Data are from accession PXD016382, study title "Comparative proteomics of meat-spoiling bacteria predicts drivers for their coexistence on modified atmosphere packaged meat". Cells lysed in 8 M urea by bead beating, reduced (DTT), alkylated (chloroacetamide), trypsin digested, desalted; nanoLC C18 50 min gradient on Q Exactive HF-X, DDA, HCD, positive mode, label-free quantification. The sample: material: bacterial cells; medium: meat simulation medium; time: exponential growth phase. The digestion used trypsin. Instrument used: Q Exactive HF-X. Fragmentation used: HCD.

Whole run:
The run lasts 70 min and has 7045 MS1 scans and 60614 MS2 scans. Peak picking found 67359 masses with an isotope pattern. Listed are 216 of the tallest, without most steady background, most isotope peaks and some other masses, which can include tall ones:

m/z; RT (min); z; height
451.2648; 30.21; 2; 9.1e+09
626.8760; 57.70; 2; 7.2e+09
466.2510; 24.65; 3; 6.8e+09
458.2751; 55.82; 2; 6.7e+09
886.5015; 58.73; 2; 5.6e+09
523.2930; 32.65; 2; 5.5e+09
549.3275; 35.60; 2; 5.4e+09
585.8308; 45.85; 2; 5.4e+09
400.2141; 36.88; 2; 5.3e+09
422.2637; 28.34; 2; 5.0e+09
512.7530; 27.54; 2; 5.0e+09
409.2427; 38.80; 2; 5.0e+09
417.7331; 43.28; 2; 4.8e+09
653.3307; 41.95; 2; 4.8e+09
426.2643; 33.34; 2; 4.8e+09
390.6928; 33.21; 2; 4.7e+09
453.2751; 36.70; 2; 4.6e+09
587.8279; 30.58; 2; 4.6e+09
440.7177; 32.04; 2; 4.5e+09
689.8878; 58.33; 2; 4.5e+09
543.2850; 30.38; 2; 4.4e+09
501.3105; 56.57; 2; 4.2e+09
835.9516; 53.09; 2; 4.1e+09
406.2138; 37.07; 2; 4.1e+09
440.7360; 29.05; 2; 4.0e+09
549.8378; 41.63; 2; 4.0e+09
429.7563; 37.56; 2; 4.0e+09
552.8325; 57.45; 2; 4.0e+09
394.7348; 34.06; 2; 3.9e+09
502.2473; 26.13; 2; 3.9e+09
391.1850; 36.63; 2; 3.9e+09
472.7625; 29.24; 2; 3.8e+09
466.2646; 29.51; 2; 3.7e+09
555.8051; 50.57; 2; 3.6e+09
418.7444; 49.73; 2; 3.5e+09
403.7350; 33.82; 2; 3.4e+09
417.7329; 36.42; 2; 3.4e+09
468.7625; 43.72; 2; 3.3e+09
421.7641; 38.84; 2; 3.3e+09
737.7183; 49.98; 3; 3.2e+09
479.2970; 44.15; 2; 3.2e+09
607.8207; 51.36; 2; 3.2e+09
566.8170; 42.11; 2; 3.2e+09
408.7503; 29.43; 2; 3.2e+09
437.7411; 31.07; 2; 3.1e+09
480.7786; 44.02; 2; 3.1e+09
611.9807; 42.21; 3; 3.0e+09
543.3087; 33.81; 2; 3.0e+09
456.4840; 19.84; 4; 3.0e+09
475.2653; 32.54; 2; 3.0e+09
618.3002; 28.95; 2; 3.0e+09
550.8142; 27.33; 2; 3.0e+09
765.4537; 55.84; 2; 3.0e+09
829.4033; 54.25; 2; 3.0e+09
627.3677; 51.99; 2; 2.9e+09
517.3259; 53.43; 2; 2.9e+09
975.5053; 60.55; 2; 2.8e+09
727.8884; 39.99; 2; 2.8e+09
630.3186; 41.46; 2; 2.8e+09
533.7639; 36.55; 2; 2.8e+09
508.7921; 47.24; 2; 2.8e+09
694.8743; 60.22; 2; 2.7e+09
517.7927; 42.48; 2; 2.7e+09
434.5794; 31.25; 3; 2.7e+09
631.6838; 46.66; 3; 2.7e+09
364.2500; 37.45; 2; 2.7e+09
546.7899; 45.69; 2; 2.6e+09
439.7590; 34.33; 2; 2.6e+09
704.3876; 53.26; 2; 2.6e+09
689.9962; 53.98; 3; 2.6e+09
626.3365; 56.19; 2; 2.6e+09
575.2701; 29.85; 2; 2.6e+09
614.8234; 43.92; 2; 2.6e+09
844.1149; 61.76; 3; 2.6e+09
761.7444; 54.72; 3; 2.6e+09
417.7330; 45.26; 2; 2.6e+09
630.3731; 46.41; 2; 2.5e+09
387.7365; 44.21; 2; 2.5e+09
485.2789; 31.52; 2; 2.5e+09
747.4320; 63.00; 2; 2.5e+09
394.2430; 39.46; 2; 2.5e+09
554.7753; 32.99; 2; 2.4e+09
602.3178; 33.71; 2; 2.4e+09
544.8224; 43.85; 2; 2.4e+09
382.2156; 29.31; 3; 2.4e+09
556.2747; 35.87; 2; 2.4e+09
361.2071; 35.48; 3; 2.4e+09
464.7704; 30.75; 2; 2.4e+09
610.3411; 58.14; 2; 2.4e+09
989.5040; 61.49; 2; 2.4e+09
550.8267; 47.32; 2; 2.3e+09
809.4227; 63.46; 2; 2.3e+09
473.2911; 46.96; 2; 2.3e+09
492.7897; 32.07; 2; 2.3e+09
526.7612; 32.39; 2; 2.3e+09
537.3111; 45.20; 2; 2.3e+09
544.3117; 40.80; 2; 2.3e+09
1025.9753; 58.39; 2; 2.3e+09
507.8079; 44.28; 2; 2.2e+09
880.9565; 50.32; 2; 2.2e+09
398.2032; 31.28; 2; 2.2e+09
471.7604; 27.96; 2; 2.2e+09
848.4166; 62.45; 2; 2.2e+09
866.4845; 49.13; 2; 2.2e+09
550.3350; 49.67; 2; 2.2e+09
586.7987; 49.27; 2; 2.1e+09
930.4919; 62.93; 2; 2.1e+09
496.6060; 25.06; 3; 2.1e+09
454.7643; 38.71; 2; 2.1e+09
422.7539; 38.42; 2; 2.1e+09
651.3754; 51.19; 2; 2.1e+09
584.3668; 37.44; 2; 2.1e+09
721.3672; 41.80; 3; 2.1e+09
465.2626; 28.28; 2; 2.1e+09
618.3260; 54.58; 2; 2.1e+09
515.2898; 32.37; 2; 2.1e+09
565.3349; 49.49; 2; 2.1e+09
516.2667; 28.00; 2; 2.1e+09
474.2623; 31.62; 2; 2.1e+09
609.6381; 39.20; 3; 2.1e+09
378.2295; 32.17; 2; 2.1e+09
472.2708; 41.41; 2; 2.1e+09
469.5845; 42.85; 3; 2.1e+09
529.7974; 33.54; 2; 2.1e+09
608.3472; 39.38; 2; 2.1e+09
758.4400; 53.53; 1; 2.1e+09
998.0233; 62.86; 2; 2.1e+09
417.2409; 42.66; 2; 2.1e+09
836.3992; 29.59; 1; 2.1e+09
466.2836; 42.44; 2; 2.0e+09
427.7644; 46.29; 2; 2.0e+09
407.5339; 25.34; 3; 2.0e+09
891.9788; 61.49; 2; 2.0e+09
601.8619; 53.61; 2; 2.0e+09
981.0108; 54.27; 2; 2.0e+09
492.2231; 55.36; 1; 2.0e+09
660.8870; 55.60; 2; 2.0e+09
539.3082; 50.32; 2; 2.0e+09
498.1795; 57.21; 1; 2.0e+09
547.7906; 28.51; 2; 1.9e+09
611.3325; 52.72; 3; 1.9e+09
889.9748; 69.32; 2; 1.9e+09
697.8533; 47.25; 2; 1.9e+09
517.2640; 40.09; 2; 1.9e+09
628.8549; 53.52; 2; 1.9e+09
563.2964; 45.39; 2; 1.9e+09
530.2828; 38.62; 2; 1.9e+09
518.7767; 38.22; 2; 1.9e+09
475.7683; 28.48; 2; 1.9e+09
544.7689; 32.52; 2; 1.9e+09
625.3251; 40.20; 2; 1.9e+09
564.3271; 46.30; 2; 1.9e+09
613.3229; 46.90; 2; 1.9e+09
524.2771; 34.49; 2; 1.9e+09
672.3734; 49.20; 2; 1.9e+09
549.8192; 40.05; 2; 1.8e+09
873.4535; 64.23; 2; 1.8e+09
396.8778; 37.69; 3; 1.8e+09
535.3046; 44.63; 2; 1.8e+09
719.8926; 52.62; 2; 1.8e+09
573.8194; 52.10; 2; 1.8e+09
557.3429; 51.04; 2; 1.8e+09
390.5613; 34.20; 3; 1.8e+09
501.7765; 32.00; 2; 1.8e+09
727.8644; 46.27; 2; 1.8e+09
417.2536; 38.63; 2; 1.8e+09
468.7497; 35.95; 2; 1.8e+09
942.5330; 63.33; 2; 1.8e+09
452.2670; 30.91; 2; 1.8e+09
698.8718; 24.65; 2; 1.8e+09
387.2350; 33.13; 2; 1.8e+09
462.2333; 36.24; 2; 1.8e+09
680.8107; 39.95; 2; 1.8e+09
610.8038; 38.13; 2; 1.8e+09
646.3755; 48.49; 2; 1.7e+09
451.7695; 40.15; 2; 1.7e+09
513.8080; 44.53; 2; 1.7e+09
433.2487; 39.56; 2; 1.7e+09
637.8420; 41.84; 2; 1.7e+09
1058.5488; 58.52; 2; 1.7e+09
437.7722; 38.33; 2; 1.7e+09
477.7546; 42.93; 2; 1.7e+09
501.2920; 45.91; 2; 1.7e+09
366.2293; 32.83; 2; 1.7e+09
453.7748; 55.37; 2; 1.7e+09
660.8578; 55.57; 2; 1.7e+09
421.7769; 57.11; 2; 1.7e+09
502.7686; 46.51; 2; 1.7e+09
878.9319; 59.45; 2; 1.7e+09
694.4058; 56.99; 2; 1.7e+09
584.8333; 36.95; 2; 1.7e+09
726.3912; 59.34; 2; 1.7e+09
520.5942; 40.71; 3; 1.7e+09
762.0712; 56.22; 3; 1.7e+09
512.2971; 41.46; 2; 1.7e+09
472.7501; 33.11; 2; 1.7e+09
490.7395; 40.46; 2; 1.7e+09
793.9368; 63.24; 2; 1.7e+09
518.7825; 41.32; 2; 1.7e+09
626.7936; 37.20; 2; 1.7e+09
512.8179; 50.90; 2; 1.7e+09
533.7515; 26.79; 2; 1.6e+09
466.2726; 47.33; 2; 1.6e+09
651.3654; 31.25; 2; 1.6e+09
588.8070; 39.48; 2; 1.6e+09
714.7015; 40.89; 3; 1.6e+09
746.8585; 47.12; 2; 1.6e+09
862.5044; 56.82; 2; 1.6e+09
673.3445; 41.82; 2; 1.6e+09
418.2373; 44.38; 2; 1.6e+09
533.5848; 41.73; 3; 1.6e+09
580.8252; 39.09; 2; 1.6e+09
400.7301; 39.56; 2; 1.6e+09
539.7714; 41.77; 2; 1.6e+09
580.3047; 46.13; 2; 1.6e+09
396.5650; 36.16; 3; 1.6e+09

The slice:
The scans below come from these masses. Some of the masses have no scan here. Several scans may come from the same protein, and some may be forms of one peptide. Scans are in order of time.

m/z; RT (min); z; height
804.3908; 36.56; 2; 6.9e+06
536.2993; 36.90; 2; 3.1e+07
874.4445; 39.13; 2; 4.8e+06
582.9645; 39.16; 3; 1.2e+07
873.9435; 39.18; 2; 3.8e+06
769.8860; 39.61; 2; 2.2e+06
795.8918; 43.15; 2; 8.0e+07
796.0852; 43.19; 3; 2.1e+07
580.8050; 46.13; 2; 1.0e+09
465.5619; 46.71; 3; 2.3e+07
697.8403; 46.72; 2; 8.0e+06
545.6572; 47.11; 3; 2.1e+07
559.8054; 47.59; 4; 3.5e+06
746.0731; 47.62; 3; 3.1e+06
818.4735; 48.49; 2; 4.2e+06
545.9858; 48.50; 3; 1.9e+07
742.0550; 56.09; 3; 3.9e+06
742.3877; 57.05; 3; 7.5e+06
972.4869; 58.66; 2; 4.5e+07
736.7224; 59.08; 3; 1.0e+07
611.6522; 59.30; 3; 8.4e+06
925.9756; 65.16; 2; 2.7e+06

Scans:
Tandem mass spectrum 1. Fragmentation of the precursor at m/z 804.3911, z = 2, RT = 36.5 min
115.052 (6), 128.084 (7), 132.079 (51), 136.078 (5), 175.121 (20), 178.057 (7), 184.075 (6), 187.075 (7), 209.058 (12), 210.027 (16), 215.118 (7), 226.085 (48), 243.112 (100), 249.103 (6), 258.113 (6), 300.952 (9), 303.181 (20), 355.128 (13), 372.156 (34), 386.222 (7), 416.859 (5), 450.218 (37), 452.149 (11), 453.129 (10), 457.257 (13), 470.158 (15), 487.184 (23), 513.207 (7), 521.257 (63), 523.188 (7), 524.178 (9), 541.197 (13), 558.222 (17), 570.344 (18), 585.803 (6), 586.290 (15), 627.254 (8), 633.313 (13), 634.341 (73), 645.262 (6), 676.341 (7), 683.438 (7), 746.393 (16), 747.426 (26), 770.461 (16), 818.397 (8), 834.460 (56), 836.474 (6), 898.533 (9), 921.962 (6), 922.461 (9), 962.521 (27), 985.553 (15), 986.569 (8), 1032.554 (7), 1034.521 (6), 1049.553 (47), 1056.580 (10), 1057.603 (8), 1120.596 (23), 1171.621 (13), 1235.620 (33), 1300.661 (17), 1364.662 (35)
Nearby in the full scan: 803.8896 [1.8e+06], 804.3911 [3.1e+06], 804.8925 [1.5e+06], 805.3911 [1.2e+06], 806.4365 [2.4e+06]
Matched peaks: 175.121 = y1+, 187.075 = int. DA, 215.118 = a2+, 226.085 = b2-NH3+, 243.112 = b2+, 258.113 = int. QE, 303.181 = y2+, 355.128 = b3-NH3+, 372.156 = b3+, 386.222 = y3-CH4SO+, 450.218 = y3+, 457.257 = y4-CH4SO+, 470.158 = b4-NH3+, 487.184 = b4+, 521.257 = y4+, 541.197 = b5-NH3+, 558.222 = b5+, 570.344 = y5-CH4SO+, 634.341 = y5+, 747.426 = y6+, 770.461 = y7-CH4SO+, 834.460 = y7+, 962.521 = y8+, 985.553 = y9-CH4SO+, 1049.553 = y9+, 1120.596 = y10+, 1171.621 = y11-CH4SO+, 1235.620 = y11+, 1300.661 = y12-CH4SO+, 1364.662 = y12+
Candidate: NQEDASQSILAM(ox)QR via the M+1 peak (prob. 99%)
Protein: Serine--tRNA ligase (serS, A0A9Q3SWU9)

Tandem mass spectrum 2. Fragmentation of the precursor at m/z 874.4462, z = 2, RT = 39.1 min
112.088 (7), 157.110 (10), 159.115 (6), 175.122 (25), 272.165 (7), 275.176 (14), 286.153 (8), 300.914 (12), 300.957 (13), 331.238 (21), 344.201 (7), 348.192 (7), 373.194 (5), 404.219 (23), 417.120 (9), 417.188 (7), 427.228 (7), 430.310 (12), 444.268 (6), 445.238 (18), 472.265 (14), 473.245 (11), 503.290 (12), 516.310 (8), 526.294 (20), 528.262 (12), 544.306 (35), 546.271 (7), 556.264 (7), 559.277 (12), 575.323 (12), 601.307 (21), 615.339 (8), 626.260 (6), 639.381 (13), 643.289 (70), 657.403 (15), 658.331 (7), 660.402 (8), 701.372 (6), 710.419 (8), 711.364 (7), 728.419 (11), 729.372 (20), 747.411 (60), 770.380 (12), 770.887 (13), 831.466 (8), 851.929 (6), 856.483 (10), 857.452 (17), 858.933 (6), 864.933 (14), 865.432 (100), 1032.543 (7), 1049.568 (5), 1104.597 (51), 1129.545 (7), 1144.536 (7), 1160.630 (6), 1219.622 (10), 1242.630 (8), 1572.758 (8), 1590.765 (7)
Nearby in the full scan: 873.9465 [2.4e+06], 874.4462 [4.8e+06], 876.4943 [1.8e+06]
Matched peaks: 112.088 = immonium R-NH3, 157.110 = y1-H2O+, 175.122 = y1+, 286.153 = y2-NH3+, 417.188 = y3-NH3+, 528.262 = b4+, 556.264 = b10-H2O++, 601.307 = y5-NH3+, 626.260 = b5-NH3+, 643.289 = b5+, 864.933 = prec-H2O++, 865.432 = prec-NH3++, 1104.597 = y10+, 1129.545 = b10+, 1219.622 = y11+, 1242.630 = b11+, 1572.758 = b14+, 1590.765 = y14+
Candidate: RNQEDASQSILAMQR via the M+1 peak (prob. 85%)
Protein: Serine--tRNA ligase (serS, A0A9Q3SWU9)

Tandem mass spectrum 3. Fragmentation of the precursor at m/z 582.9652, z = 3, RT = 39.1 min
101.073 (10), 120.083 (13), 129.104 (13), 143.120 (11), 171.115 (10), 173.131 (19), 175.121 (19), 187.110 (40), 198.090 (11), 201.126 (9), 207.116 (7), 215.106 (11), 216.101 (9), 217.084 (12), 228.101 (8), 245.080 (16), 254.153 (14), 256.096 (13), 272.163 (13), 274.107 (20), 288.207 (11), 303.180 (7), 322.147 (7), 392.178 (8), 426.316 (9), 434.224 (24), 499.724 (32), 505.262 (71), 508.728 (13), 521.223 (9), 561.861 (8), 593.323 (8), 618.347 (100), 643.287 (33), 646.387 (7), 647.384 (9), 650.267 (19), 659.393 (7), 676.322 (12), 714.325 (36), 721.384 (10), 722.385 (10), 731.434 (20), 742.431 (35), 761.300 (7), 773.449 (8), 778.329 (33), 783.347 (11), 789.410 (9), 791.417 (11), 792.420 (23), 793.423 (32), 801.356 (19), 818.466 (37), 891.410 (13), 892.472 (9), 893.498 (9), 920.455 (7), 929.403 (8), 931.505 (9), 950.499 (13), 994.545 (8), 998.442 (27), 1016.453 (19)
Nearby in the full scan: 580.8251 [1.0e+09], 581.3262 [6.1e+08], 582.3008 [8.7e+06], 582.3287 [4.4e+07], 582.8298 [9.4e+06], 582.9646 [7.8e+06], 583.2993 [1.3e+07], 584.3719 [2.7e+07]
Matched peaks: 101.073 = immonium Q, 173.131 = int. SI-CO, 175.121 = y1+, 198.090 = int. SQ-H2O, 201.126 = int. SI, 216.101 = int. SQ, 217.084 = int. ED-CO, 245.080 = int. ED, 256.096 = int. DAS-H2O, 274.107 = int. DAS, 303.180 = y2+, 322.147 = b5++, 392.178 = b7-H2O++, 434.224 = y3+, 499.724 = b9-H2O++, 505.262 = y4+, 508.728 = b9++, 618.347 = y5+, 643.287 = b5+, 714.325 = b6+, 731.434 = y6+, 783.347 = b7-H2O+, 801.356 = b7+, 818.466 = y7+, 998.442 = b9-H2O+, 1016.453 = b9+
Candidate: RNQEDASQSILAMQR (prob. 99%)
Protein: Serine--tRNA ligase (serS, A0A9Q3SWU9)

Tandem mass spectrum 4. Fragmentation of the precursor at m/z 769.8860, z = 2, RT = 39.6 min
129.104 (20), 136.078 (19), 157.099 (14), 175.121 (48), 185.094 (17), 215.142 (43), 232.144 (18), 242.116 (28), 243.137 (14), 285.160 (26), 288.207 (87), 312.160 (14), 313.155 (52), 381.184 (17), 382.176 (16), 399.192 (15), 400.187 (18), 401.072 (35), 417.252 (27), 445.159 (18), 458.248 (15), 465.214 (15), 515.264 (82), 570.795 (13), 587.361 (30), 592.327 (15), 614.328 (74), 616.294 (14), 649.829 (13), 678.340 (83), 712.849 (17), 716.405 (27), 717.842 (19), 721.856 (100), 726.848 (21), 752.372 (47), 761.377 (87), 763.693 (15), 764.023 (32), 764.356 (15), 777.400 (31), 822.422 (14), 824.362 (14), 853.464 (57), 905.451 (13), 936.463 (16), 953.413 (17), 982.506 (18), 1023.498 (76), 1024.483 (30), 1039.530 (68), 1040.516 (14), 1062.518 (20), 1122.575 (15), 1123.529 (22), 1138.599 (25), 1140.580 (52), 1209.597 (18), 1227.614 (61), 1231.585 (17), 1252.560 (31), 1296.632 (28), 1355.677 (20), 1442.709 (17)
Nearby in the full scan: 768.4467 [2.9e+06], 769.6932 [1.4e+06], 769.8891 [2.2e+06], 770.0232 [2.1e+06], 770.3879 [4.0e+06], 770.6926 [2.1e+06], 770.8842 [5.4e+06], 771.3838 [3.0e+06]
Matched peaks: 175.121 = y1+, 215.142 = a2+, 243.137 = b2+, 312.160 = b3-H2O+, 399.192 = b4-H2O+, 592.327 = y5+, 761.377 = prec-NH3++, 822.422 = y7+, 936.463 = y8+, 1023.498 = y9+, 1122.575 = y10+, 1209.597 = y11+, 1296.632 = y12+
Candidate: EISSVSNTEAFQAR (prob. 99%)
Protein: Serine--tRNA ligase (serS, A0A9Q3SWU9)

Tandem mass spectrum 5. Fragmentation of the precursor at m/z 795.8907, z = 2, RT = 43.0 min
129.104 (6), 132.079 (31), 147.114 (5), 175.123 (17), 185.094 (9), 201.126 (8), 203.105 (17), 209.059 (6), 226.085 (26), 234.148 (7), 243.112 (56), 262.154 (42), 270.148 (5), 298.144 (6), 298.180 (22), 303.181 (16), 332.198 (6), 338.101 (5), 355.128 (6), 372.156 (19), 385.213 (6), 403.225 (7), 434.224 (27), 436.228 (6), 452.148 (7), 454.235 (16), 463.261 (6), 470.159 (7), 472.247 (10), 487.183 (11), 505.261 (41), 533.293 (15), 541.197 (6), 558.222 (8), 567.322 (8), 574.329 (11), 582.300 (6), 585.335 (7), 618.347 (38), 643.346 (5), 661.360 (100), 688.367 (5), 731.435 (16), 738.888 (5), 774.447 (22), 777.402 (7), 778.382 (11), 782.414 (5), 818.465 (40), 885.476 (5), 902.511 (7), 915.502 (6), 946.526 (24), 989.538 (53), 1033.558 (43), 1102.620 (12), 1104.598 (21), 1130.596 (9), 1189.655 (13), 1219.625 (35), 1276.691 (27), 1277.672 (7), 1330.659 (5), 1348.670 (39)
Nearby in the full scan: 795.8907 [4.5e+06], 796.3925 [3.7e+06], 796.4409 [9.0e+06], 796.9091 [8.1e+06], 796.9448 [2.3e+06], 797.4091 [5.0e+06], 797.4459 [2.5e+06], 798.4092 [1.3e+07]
Against scan 3, this peptide measures about 156.11 Da lighter. The peaks in common include scan 3's y1+, y2+, y3+, y4+, y5+, y6+ and y7+. Shifted by that mass: that scan's b5+ to 487.183 (b4+ here), b6+ to 558.222 (b5+ here).
Matched peaks: 175.123 = y1+, 201.126 = int. SI, 226.085 = b2-NH3+, 243.112 = b2+, 303.181 = y2+, 355.128 = b3-NH3+, 372.156 = b3+, 434.224 = y3+, 470.159 = b4-NH3+, 487.183 = b4+, 505.261 = y4+, 541.197 = b5-NH3+, 558.222 = b5+, 618.347 = y5+, 731.435 = y6+, 818.465 = y7+, 946.526 = y8+, 1033.558 = y9+, 1104.598 = y10+, 1219.625 = y11+, 1330.659 = y12-H2O+, 1348.670 = y12+
Candidate: NQEDASQSILAMQR (prob. 99%)
Protein: Serine--tRNA ligase (serS, A0A9Q3SWU9)

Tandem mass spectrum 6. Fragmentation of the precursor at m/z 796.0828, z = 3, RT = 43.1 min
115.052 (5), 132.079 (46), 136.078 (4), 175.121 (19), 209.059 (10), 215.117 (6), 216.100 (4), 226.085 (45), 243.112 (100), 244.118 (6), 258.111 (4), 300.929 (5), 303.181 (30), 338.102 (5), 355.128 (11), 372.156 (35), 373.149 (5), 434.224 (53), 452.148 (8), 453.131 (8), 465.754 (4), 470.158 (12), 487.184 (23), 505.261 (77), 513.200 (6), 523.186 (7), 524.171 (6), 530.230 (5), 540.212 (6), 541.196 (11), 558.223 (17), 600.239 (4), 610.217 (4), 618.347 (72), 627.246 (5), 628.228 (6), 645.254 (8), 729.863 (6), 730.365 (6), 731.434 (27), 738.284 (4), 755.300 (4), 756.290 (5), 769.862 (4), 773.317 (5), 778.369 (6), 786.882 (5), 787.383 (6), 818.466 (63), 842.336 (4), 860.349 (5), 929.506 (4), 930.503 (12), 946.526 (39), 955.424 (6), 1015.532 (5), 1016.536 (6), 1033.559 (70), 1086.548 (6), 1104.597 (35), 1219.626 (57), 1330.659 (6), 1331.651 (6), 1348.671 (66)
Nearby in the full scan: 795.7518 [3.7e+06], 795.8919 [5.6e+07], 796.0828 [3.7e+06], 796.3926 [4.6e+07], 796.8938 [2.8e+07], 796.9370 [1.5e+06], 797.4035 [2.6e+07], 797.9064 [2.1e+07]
Matched peaks: none made
Candidate: unidentified

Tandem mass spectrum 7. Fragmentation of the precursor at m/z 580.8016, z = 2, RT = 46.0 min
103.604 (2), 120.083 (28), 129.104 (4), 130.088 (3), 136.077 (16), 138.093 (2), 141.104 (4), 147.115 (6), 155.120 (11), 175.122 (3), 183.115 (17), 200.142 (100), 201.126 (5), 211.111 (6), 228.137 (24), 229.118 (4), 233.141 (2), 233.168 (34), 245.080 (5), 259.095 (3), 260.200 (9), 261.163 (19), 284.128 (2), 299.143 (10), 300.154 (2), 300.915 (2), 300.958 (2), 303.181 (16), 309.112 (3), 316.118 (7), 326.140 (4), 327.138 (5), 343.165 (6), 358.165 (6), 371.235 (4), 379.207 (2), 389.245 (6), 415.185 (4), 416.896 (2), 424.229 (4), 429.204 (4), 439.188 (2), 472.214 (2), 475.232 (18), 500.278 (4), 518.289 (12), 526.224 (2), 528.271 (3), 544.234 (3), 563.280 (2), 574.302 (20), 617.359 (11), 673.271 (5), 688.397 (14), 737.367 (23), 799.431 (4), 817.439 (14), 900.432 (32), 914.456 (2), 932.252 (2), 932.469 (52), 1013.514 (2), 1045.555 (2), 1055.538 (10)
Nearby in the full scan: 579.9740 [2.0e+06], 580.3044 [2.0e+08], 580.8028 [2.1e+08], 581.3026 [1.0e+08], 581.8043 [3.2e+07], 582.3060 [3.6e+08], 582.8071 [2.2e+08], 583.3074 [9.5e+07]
Matched peaks: 120.083 = immonium F, 136.077 = immonium Y, 175.122 = y1+, 233.168 = a2+, 261.163 = b2+, 303.181 = y3+, 424.229 = b3+, 475.232 = y5+, 574.302 = y6+, 737.367 = y7+, 900.432 = y8+, 1013.514 = y9+
Candidate: FLYYVGDGAR (prob. 90%)
Protein: Serine--tRNA ligase (serS, A0A9Q3SWU9)
Another precursor seems to contribute: NLDEAVEELK, 2+, precursor 580.30. Ions: 147.115 = y1+, 228.137 = b2+, 260.200 = y2+, 343.165 = b3+, 389.245 = y3+, 518.289 = y4+, 617.359 = y5+, 688.397 = y6+, 817.439 = y7+, 932.469 = y8+, 1045.555 = y9+

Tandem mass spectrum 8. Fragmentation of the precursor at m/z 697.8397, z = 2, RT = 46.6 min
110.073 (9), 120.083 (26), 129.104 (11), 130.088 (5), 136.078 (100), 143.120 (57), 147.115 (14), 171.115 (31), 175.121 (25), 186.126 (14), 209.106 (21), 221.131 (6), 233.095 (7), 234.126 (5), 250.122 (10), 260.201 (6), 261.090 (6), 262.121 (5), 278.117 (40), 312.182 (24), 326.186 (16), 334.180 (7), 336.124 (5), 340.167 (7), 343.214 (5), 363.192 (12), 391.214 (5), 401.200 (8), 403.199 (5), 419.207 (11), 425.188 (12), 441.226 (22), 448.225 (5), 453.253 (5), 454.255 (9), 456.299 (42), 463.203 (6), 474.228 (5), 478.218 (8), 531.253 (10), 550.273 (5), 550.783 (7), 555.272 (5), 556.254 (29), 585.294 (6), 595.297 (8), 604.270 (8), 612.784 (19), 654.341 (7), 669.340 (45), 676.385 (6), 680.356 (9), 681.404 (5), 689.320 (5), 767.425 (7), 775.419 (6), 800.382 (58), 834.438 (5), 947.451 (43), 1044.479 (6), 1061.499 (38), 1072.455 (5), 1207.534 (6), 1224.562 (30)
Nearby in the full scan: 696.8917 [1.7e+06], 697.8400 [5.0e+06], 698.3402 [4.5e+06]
Matched peaks: 110.073 = immonium H, 120.083 = immonium F, 136.078 = immonium Y, 143.120 = a2+, 171.115 = b2+, 175.121 = y1+, 234.126 = int. NF-CO, 250.122 = int. YN-CO, 262.121 = int. NF, 278.117 = int. YN, 312.182 = y2+, 334.180 = b3+, 425.188 = int. YNF, 441.226 = y3+, 448.225 = b4+, 474.228 = y7++, 531.253 = y8++, 556.254 = y4+, 595.297 = b5+, 604.270 = y9-NH3++, 612.784 = y9++, 669.340 = y5+, 689.320 = prec-NH3++, 800.382 = y6+, 947.451 = y7+, 1044.479 = y8-NH3+, 1061.499 = y8+, 1207.534 = y9-NH3+, 1224.562 = y9+
Candidate: AVYNFMLDEHR (prob. 99%)
Protein: Serine--tRNA ligase (serS, A0A9Q3SWU9)

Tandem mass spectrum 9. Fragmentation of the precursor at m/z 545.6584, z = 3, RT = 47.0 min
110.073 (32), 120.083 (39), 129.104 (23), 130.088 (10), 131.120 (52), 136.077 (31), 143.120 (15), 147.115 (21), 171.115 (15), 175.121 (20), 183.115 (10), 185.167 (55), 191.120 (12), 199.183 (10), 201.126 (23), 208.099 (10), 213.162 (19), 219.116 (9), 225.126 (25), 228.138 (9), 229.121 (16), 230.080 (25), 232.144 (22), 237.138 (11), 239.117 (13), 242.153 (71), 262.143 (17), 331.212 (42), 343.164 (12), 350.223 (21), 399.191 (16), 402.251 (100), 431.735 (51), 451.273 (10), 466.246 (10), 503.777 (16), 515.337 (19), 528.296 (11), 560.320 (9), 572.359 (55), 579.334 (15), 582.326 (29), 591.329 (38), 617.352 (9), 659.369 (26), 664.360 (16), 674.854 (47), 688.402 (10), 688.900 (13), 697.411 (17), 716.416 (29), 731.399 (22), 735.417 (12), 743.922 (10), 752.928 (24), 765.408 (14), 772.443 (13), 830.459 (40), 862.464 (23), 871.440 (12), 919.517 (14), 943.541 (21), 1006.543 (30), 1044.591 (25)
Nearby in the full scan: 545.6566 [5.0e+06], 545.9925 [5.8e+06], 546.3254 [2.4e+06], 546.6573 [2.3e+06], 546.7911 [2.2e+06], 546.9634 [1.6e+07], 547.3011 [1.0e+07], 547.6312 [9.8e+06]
Matched peaks: 110.073 = immonium H, 143.120 = int. GL-CO, 171.115 = int. GL, 175.121 = y1+, 185.167 = int. LV-CO, 213.162 = int. LV, 225.126 = b2-NH3+, 228.138 = int. LN, 232.144 = y2+, 237.138 = int. VH, 239.117 = int. HT, 242.153 = b2+, 331.212 = y3+, 350.223 = int. LVH, 402.251 = y4+, 451.273 = b8-H2O++, 466.246 = int. HTLN, 515.337 = y5+, 572.359 = y6+, 582.326 = y12-H2O++, 591.329 = y12++, 617.352 = b12++, 688.402 = y14-H2O++, 688.900 = y14-NH3++, 697.411 = y14++, 716.416 = y8+, 752.928 = y15-NH3++, 830.459 = y9+, 943.541 = y10+, 1044.591 = y11+
Candidate: LQLVHTLNGSGLAVGR (prob. 99%)
Protein: Serine--tRNA ligase (serS, A0A9Q3SWU9)

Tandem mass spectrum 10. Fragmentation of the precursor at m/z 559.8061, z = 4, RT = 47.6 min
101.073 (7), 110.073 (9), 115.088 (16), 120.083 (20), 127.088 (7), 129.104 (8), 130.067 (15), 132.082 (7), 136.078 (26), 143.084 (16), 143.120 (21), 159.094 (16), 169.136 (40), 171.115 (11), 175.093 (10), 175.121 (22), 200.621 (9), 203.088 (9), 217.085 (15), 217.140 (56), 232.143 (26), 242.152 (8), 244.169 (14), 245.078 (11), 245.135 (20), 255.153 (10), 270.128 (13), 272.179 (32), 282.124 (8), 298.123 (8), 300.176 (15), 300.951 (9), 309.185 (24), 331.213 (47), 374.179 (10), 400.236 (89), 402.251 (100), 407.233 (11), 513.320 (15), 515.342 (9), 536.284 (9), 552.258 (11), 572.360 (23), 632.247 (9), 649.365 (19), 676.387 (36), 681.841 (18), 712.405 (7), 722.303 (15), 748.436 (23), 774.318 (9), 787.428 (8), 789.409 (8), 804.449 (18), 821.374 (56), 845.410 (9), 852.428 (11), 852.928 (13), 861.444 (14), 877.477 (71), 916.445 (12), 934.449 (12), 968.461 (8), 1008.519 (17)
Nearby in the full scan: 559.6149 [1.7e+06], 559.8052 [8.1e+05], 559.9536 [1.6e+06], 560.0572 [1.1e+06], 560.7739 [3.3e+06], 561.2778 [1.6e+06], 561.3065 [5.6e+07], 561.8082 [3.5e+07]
Against scan 9, this peptide measures about 601.24 Da heavier. Recurring here: that scan's y1+, y2+, y3+, y4+, y5+ and y6+.
Matched peaks: 101.073 = immonium Q, 110.073 = immonium H, 175.121 = y1+, 217.085 = a2+, 232.143 = y2+, 242.152 = int. GLA, 245.078 = b2+, 331.213 = y3+, 402.251 = y4+, 515.342 = y5+, 572.360 = y6+, 789.409 = b14++, 852.428 = b16-H2O++, 852.928 = b16-NH3++, 861.444 = b16++
Candidate: DEDNKLQLVHTLNGSGLAVGR (prob. 90%)
Protein: Serine--tRNA ligase (serS, A0A9Q3SWU9)

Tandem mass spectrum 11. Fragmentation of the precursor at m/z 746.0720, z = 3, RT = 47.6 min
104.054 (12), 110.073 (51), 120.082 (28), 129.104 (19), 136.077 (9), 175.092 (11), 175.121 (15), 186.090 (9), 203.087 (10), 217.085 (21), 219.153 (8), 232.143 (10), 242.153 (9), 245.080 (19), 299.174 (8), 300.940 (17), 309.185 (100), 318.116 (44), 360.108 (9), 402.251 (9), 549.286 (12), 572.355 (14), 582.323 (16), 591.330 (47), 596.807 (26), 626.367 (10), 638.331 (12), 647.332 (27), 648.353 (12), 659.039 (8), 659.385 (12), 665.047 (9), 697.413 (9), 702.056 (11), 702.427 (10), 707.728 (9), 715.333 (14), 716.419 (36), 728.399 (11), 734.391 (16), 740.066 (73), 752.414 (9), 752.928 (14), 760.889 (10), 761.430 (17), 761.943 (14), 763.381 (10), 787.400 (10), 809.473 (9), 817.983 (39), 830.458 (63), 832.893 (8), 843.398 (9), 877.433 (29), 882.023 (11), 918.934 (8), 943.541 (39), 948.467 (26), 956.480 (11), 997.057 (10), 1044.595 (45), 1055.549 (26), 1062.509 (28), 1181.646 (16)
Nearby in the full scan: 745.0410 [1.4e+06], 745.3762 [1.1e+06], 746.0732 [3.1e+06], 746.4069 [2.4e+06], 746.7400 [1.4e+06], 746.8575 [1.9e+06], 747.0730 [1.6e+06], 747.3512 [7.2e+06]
Same neutral mass as scan 10, in a different charge state and at about the same time. Shared peaks include that scan's b2+, y1+, y2+, y4+ and y6+.
Matched peaks: 110.073 = immonium H, 175.121 = y1+, 217.085 = a2+, 232.143 = y2+, 242.153 = int. LQ, 245.080 = b2+, 360.108 = b3+, 402.251 = y4+, 572.355 = y6+, 582.323 = y12-H2O++, 591.330 = y12++, 596.807 = b10++, 626.367 = y18+++, 638.331 = b11-H2O++, 647.332 = b11++, 659.385 = y7+, 697.413 = y14++, 707.728 = y20+++, 715.333 = b6+, 716.419 = y8+, 740.066 = prec-H2O+++, 752.928 = y15-NH3++, 760.889 = b13++, 761.430 = y15++, 809.473 = y16-NH3++, 817.983 = y16++, 830.458 = y9+, 843.398 = b7+, 882.023 = y17++, 943.541 = y10+, 956.480 = b8+, 1044.595 = y11+, 1055.549 = b9+, 1181.646 = y12+
Candidate: DEDNKLQLVHTLNGSGLAVGR (prob. 99%)
Protein: Serine--tRNA ligase (serS, A0A9Q3SWU9)
Another precursor seems to contribute: MADLNANDVTAAMR, 2+, precursor 746.86. Ions: 203.087 = b2+, 318.116 = b3+, 549.286 = y5+, 648.353 = y6+, 763.381 = y7+, 877.433 = y8+, 948.467 = y9+, 1062.509 = y10+

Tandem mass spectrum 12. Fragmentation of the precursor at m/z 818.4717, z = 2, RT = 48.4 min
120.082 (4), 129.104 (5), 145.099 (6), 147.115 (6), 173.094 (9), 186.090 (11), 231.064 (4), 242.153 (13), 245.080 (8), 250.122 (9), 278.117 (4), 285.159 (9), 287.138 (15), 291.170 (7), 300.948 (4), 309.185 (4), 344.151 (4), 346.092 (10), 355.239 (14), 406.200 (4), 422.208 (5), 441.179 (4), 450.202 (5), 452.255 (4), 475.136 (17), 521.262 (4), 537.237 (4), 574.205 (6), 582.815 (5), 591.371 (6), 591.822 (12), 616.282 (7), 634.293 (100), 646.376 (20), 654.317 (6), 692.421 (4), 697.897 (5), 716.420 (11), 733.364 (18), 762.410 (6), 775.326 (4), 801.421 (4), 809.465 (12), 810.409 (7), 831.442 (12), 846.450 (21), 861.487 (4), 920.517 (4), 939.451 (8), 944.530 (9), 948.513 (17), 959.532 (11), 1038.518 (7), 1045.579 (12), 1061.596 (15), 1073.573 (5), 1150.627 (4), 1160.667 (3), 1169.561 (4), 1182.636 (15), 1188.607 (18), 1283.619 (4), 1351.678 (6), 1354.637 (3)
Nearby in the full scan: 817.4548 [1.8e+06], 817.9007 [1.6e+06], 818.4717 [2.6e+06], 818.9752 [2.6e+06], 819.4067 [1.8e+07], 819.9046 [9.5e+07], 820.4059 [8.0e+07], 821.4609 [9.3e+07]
Relative to scan 9, this peptide measures about 0.98 Da heavier. Recurring here: scan 9's b2+ and y8+. Shifted by that mass, divided by the ion's charge: that scan's y9+ to 831.442, y10+ to 944.530, y11+ to 1045.579, y12++ to 591.822, y14++ to 697.897.
Matched peaks: 242.153 = b2+, 355.239 = b3+, 452.255 = b8-NH3++, 582.815 = y12-H2O++, 591.371 = b5+, 591.822 = y12++, 692.421 = b6+, 697.897 = y14++, 716.420 = y8+, 809.465 = prec-H2O++, 831.442 = y9+, 944.530 = y10+, 959.532 = b9-H2O+, 1045.579 = y11+, 1182.636 = y12+
Candidate: LQLVHTLN(deam)GSGLAVGR (prob. 90%)
Protein: Serine--tRNA ligase (serS, A0A9Q3SWU9)

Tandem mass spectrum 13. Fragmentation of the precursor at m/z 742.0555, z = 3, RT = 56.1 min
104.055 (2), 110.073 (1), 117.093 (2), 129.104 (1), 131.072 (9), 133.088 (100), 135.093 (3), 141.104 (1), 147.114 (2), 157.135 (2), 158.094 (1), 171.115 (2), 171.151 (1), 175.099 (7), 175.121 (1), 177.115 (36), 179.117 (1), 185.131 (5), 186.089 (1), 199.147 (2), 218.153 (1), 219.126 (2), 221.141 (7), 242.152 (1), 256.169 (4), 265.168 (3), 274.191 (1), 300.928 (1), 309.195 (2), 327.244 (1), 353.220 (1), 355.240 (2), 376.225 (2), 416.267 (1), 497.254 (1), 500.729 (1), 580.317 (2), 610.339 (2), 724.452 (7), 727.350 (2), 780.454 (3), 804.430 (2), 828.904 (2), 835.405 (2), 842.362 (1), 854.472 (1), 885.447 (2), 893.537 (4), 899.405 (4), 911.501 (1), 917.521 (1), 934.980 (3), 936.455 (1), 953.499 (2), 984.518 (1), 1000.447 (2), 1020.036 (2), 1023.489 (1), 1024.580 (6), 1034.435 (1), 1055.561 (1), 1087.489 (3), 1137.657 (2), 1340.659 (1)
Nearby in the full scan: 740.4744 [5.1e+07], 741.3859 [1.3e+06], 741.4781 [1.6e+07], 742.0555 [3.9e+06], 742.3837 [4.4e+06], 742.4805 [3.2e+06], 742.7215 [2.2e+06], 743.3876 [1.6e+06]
Matched peaks: 104.055 = immonium M, 110.073 = immonium H, 129.104 = y1-H2O+, 147.114 = y1+, 171.115 = b2+, 218.153 = y2+, 376.225 = y4+, 500.729 = y10++, 580.317 = y6+, 727.350 = y7+, 780.454 = b7+, 835.405 = y9-CH4SO+, 893.537 = b8+, 899.405 = y9+, 936.455 = y10-CH4SO+, 1000.447 = y10+, 1023.489 = y11-CH4SO+, 1024.580 = b9+, 1087.489 = y11+, 1137.657 = b10+
Candidate: LGLPYHVIMLSTGDM(ox)GFSAAK (prob. 90%)
Protein: Serine--tRNA ligase (serS, A0A9Q3SWU9)

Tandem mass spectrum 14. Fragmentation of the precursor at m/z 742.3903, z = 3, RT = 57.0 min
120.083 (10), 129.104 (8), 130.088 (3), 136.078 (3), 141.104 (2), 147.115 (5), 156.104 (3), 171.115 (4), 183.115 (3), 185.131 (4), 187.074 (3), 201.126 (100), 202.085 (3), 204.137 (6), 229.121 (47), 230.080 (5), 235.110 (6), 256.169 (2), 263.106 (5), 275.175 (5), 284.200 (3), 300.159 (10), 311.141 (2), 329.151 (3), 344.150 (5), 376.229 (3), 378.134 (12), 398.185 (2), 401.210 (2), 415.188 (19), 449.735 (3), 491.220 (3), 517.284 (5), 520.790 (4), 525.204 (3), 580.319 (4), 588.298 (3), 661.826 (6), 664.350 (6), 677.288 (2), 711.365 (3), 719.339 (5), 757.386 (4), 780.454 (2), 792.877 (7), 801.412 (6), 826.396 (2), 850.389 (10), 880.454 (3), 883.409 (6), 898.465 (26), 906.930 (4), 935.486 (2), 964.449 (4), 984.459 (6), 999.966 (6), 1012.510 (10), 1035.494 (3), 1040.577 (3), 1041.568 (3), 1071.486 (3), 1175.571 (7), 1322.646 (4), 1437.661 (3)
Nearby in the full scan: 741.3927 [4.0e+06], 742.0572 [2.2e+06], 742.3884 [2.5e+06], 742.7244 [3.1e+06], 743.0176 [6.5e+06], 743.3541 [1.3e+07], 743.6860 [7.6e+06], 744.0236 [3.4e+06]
Matched peaks: 120.083 = immonium F, 129.104 = y1-H2O+, 130.088 = y1-NH3+, 136.078 = immonium Y, 147.115 = y1+, 171.115 = b2+, 201.126 = y2-NH3+, 284.200 = b3+, 376.229 = y4+, 398.185 = int. PYH, 520.790 = b9++, 580.319 = y6+, 711.365 = y7+, 780.454 = b7+, 826.396 = y8+, 883.409 = y9+, 984.459 = y10+, 1040.577 = b9+, 1071.486 = y11+
Candidate: LGLPYHVIM(ox)LSTGDMGFSAAK via the M+1 peak (prob. 99%)
Protein: Serine--tRNA ligase (serS, A0A9Q3SWU9)

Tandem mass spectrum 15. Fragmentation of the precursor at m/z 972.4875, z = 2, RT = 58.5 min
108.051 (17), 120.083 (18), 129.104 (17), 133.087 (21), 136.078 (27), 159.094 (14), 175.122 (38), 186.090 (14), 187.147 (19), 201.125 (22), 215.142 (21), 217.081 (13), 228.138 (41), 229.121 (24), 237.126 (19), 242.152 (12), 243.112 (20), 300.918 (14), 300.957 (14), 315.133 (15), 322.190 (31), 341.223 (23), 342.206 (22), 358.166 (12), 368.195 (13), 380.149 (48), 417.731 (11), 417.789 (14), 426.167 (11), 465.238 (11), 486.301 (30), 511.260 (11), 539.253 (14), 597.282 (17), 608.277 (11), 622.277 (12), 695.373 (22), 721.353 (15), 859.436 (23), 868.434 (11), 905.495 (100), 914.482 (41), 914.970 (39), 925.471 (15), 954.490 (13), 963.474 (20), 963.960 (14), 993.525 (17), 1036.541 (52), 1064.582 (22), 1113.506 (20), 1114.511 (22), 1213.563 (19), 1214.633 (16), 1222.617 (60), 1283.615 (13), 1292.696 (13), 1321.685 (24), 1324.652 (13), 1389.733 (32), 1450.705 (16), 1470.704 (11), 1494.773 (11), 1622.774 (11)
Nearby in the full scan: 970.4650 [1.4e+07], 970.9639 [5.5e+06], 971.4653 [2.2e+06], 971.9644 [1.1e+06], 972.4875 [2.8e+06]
Matched peaks: 136.078 = immonium Y, 159.094 = immonium W, 175.122 = y1+, 237.126 = a2+, 342.206 = int. IEV, 358.166 = int. DIE, 380.149 = b3+, 622.277 = b5+, 721.353 = b6+, 905.495 = y7+, 963.474 = prec-NH3++, 1036.541 = y8+, 1222.617 = y9+, 1321.685 = y10+, 1450.705 = y11+
Candidate: TYDIEVWMPQQTLYR via the M+1 peak (prob. 99%)
Protein: Serine--tRNA ligase (serS, A0A9Q3SWU9)

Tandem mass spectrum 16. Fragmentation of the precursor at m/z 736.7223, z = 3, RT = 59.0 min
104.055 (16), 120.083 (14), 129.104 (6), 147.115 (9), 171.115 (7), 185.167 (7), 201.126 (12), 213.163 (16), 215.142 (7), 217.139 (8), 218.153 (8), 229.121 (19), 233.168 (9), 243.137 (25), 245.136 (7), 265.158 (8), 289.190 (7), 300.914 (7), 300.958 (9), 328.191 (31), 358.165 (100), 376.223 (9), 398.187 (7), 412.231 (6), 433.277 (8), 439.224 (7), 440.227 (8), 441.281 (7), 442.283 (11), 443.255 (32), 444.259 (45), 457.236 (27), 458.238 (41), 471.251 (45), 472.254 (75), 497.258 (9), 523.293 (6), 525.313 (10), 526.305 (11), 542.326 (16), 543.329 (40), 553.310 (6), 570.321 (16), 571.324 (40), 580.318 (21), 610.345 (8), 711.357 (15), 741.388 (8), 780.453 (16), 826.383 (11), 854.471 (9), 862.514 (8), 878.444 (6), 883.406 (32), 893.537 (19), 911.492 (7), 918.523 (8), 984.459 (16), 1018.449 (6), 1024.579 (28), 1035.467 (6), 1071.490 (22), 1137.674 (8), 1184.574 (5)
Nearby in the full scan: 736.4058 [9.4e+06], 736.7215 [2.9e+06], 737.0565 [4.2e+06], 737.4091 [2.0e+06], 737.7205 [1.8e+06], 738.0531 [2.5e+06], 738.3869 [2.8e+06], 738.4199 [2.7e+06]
Compared with scan 13, the neutral mass is about 16.00 Da lighter. Shared peaks include scan 13's b7+, b8+, b9+, b10+, y1+, y2+, y4+ and y6+. Moved by the same mass: scan 13's y7+ to 711.357, y9+ to 883.406, y10+ to 984.459, y11+ to 1071.490.
Matched peaks: 104.055 = immonium M, 120.083 = immonium F, 129.104 = y1-H2O+, 147.115 = y1+, 171.115 = b2+, 201.126 = y2-NH3+, 218.153 = y2+, 289.190 = y3+, 376.223 = y4+, 398.187 = int. PYH, 497.258 = int. PYHV, 523.293 = y5+, 526.305 = b5-H2O+, 580.318 = y6+, 610.345 = int. PYHVI, 711.357 = y7+, 741.388 = int. PYHVIM, 780.453 = b7+, 826.383 = y8+, 883.406 = y9+, 893.537 = b8+, 984.459 = y10+, 1024.579 = b9+, 1071.490 = y11+, 1137.674 = b10+, 1184.574 = y12+
Candidate: LGLPYHVIMLSTGDMGFSAAK (prob. 99%)
Protein: Serine--tRNA ligase (serS, A0A9Q3SWU9)

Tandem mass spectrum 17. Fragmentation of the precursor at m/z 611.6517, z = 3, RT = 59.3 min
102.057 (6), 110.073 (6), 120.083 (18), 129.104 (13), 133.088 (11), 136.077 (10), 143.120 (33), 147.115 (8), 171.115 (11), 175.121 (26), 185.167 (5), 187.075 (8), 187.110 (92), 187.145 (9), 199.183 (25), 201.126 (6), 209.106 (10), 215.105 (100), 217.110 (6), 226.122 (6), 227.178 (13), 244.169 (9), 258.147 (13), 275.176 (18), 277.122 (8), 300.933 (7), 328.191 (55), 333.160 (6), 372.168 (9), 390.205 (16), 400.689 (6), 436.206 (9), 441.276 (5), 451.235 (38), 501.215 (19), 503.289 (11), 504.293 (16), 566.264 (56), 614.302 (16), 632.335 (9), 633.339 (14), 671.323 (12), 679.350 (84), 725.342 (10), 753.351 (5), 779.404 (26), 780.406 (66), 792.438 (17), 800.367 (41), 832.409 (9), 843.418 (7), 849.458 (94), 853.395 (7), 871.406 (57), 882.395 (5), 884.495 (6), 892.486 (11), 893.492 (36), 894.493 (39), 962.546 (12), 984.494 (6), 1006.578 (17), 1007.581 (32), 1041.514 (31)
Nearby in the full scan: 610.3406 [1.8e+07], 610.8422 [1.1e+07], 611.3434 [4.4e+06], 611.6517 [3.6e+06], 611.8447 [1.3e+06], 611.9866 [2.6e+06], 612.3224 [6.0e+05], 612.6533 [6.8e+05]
Matched peaks: 102.057 = immonium E, 110.073 = immonium H, 120.083 = immonium F, 136.077 = immonium Y, 143.120 = int. IG-CO, 171.115 = int. IG, 175.121 = y1+, 187.075 = int. GE, 199.183 = int. IL-CO, 209.106 = b2+, 226.122 = y3++, 227.178 = int. IL, 277.122 = int. FE, 372.168 = b3+, 400.689 = b7++, 436.206 = b8++, 451.235 = y3+, 501.215 = b4+, 566.264 = y4+, 614.302 = b5+, 671.323 = b6+, 679.350 = y5+, 792.438 = y6+, 800.367 = b7+, 849.458 = y7+, 853.395 = b8-H2O+, 871.406 = b8+, 962.546 = y8+, 984.494 = b9+, 1041.514 = b10+
Candidate: AHYEIGEALGILDFER (prob. 99%)
Protein: Serine--tRNA ligase (serS, A0A9Q3SWU9)
Another precursor seems to contribute: DVLLFELDQK, 2+, precursor 610.34. Ions: 147.115 = y1+, 215.105 = b2+, 275.176 = y2+, 328.191 = b3+, 390.205 = y3+, 441.276 = b4+, 503.289 = y4+, 632.335 = y5+, 779.404 = y6+, 892.486 = y7+

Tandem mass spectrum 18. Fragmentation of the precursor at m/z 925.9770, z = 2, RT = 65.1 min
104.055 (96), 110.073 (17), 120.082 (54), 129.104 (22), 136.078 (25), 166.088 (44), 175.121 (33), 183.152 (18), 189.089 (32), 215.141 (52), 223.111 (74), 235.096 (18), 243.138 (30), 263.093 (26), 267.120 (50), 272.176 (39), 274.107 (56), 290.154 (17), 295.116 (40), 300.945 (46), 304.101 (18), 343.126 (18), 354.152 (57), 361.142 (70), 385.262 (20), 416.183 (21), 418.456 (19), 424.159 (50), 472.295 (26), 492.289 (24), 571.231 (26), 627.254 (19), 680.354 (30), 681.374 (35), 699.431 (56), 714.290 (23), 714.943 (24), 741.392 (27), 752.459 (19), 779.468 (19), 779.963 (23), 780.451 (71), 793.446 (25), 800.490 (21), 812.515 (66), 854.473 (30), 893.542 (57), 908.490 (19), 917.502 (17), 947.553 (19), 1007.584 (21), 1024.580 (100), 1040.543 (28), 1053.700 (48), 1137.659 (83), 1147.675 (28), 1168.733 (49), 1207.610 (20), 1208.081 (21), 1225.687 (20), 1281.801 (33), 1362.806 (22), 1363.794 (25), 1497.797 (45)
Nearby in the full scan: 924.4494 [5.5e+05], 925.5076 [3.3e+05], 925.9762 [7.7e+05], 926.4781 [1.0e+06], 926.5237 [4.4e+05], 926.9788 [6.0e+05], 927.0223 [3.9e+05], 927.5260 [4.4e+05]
Relative to scan 16, this peptide measures about 357.21 Da lighter. The peaks in common include that scan's b7+, b8+, b9+ and b10+. Shifted by that mass: that scan's y5+ to 166.088 (y1+ here), y6+ to 223.111 (y2+ here), y7+ to 354.152 (y3+ here), y10+ to 627.254 (y6+ here), y11+ to 714.290 (y7+ here).
Matched peaks: 104.055 = immonium M, 110.073 = immonium H, 120.082 = immonium F, 136.078 = immonium Y, 166.088 = y1+, 223.111 = y2+, 274.107 = int. TGD, 304.101 = int. GDM, 354.152 = y3+, 361.142 = int. STGD, 627.254 = y6+, 681.374 = b6+, 714.290 = y7+, 752.459 = a7+, 780.451 = b7+, 893.542 = b8+, 1024.580 = b9+, 1137.659 = b10+, 1497.797 = b14+
Candidate: LGLPYHVIMLSTGDMGF (prob. 99%)
Protein: Serine--tRNA ligase (serS, A0A9Q3SWU9)

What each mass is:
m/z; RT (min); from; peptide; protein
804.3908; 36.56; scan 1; NQEDASQSILAM(ox)QR via the M+1 peak; serS
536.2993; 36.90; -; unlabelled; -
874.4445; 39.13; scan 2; RNQEDASQSILAMQR via the M+1 peak; serS
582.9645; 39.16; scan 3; RNQEDASQSILAMQR; serS
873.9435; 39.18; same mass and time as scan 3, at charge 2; RNQEDASQSILAMQR; serS
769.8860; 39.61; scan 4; EISSVSNTEAFQAR; serS
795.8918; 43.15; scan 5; NQEDASQSILAMQR; serS
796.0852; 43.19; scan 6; unlabelled; -
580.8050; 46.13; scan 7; FLYYVGDGAR; serS
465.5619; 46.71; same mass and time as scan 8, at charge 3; AVYNFMLDEHR; serS
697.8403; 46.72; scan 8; AVYNFMLDEHR; serS
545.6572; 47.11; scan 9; LQLVHTLNGSGLAVGR; serS
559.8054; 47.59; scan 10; DEDNKLQLVHTLNGSGLAVGR; serS
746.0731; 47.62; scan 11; DEDNKLQLVHTLNGSGLAVGR; serS
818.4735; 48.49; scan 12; LQLVHTLN(deam)GSGLAVGR; serS
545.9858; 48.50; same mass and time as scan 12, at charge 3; LQLVHTLN(deam)GSGLAVGR; serS
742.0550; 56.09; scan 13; LGLPYHVIMLSTGDM(ox)GFSAAK; serS
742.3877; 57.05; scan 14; LGLPYHVIM(ox)LSTGDMGFSAAK via the M+1 peak; serS
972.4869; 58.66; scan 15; TYDIEVWMPQQTLYR via the M+1 peak; serS
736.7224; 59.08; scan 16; LGLPYHVIMLSTGDMGFSAAK; serS
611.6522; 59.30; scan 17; AHYEIGEALGILDFER; serS
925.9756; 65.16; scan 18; LGLPYHVIMLSTGDMGF; serS

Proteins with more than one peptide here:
- Scans 1, 2, 3, 4, 5, 7, 8, 9, 10, 11, 12, 13, 14, 15, 16, 17 and 18: 11 peptides of Serine--tRNA ligase (serS, A0A9Q3SWU9). These scans cover residues 64-78, 148-163, 172-181, 185-195, 321-370 and 378-398 of its 436 residues.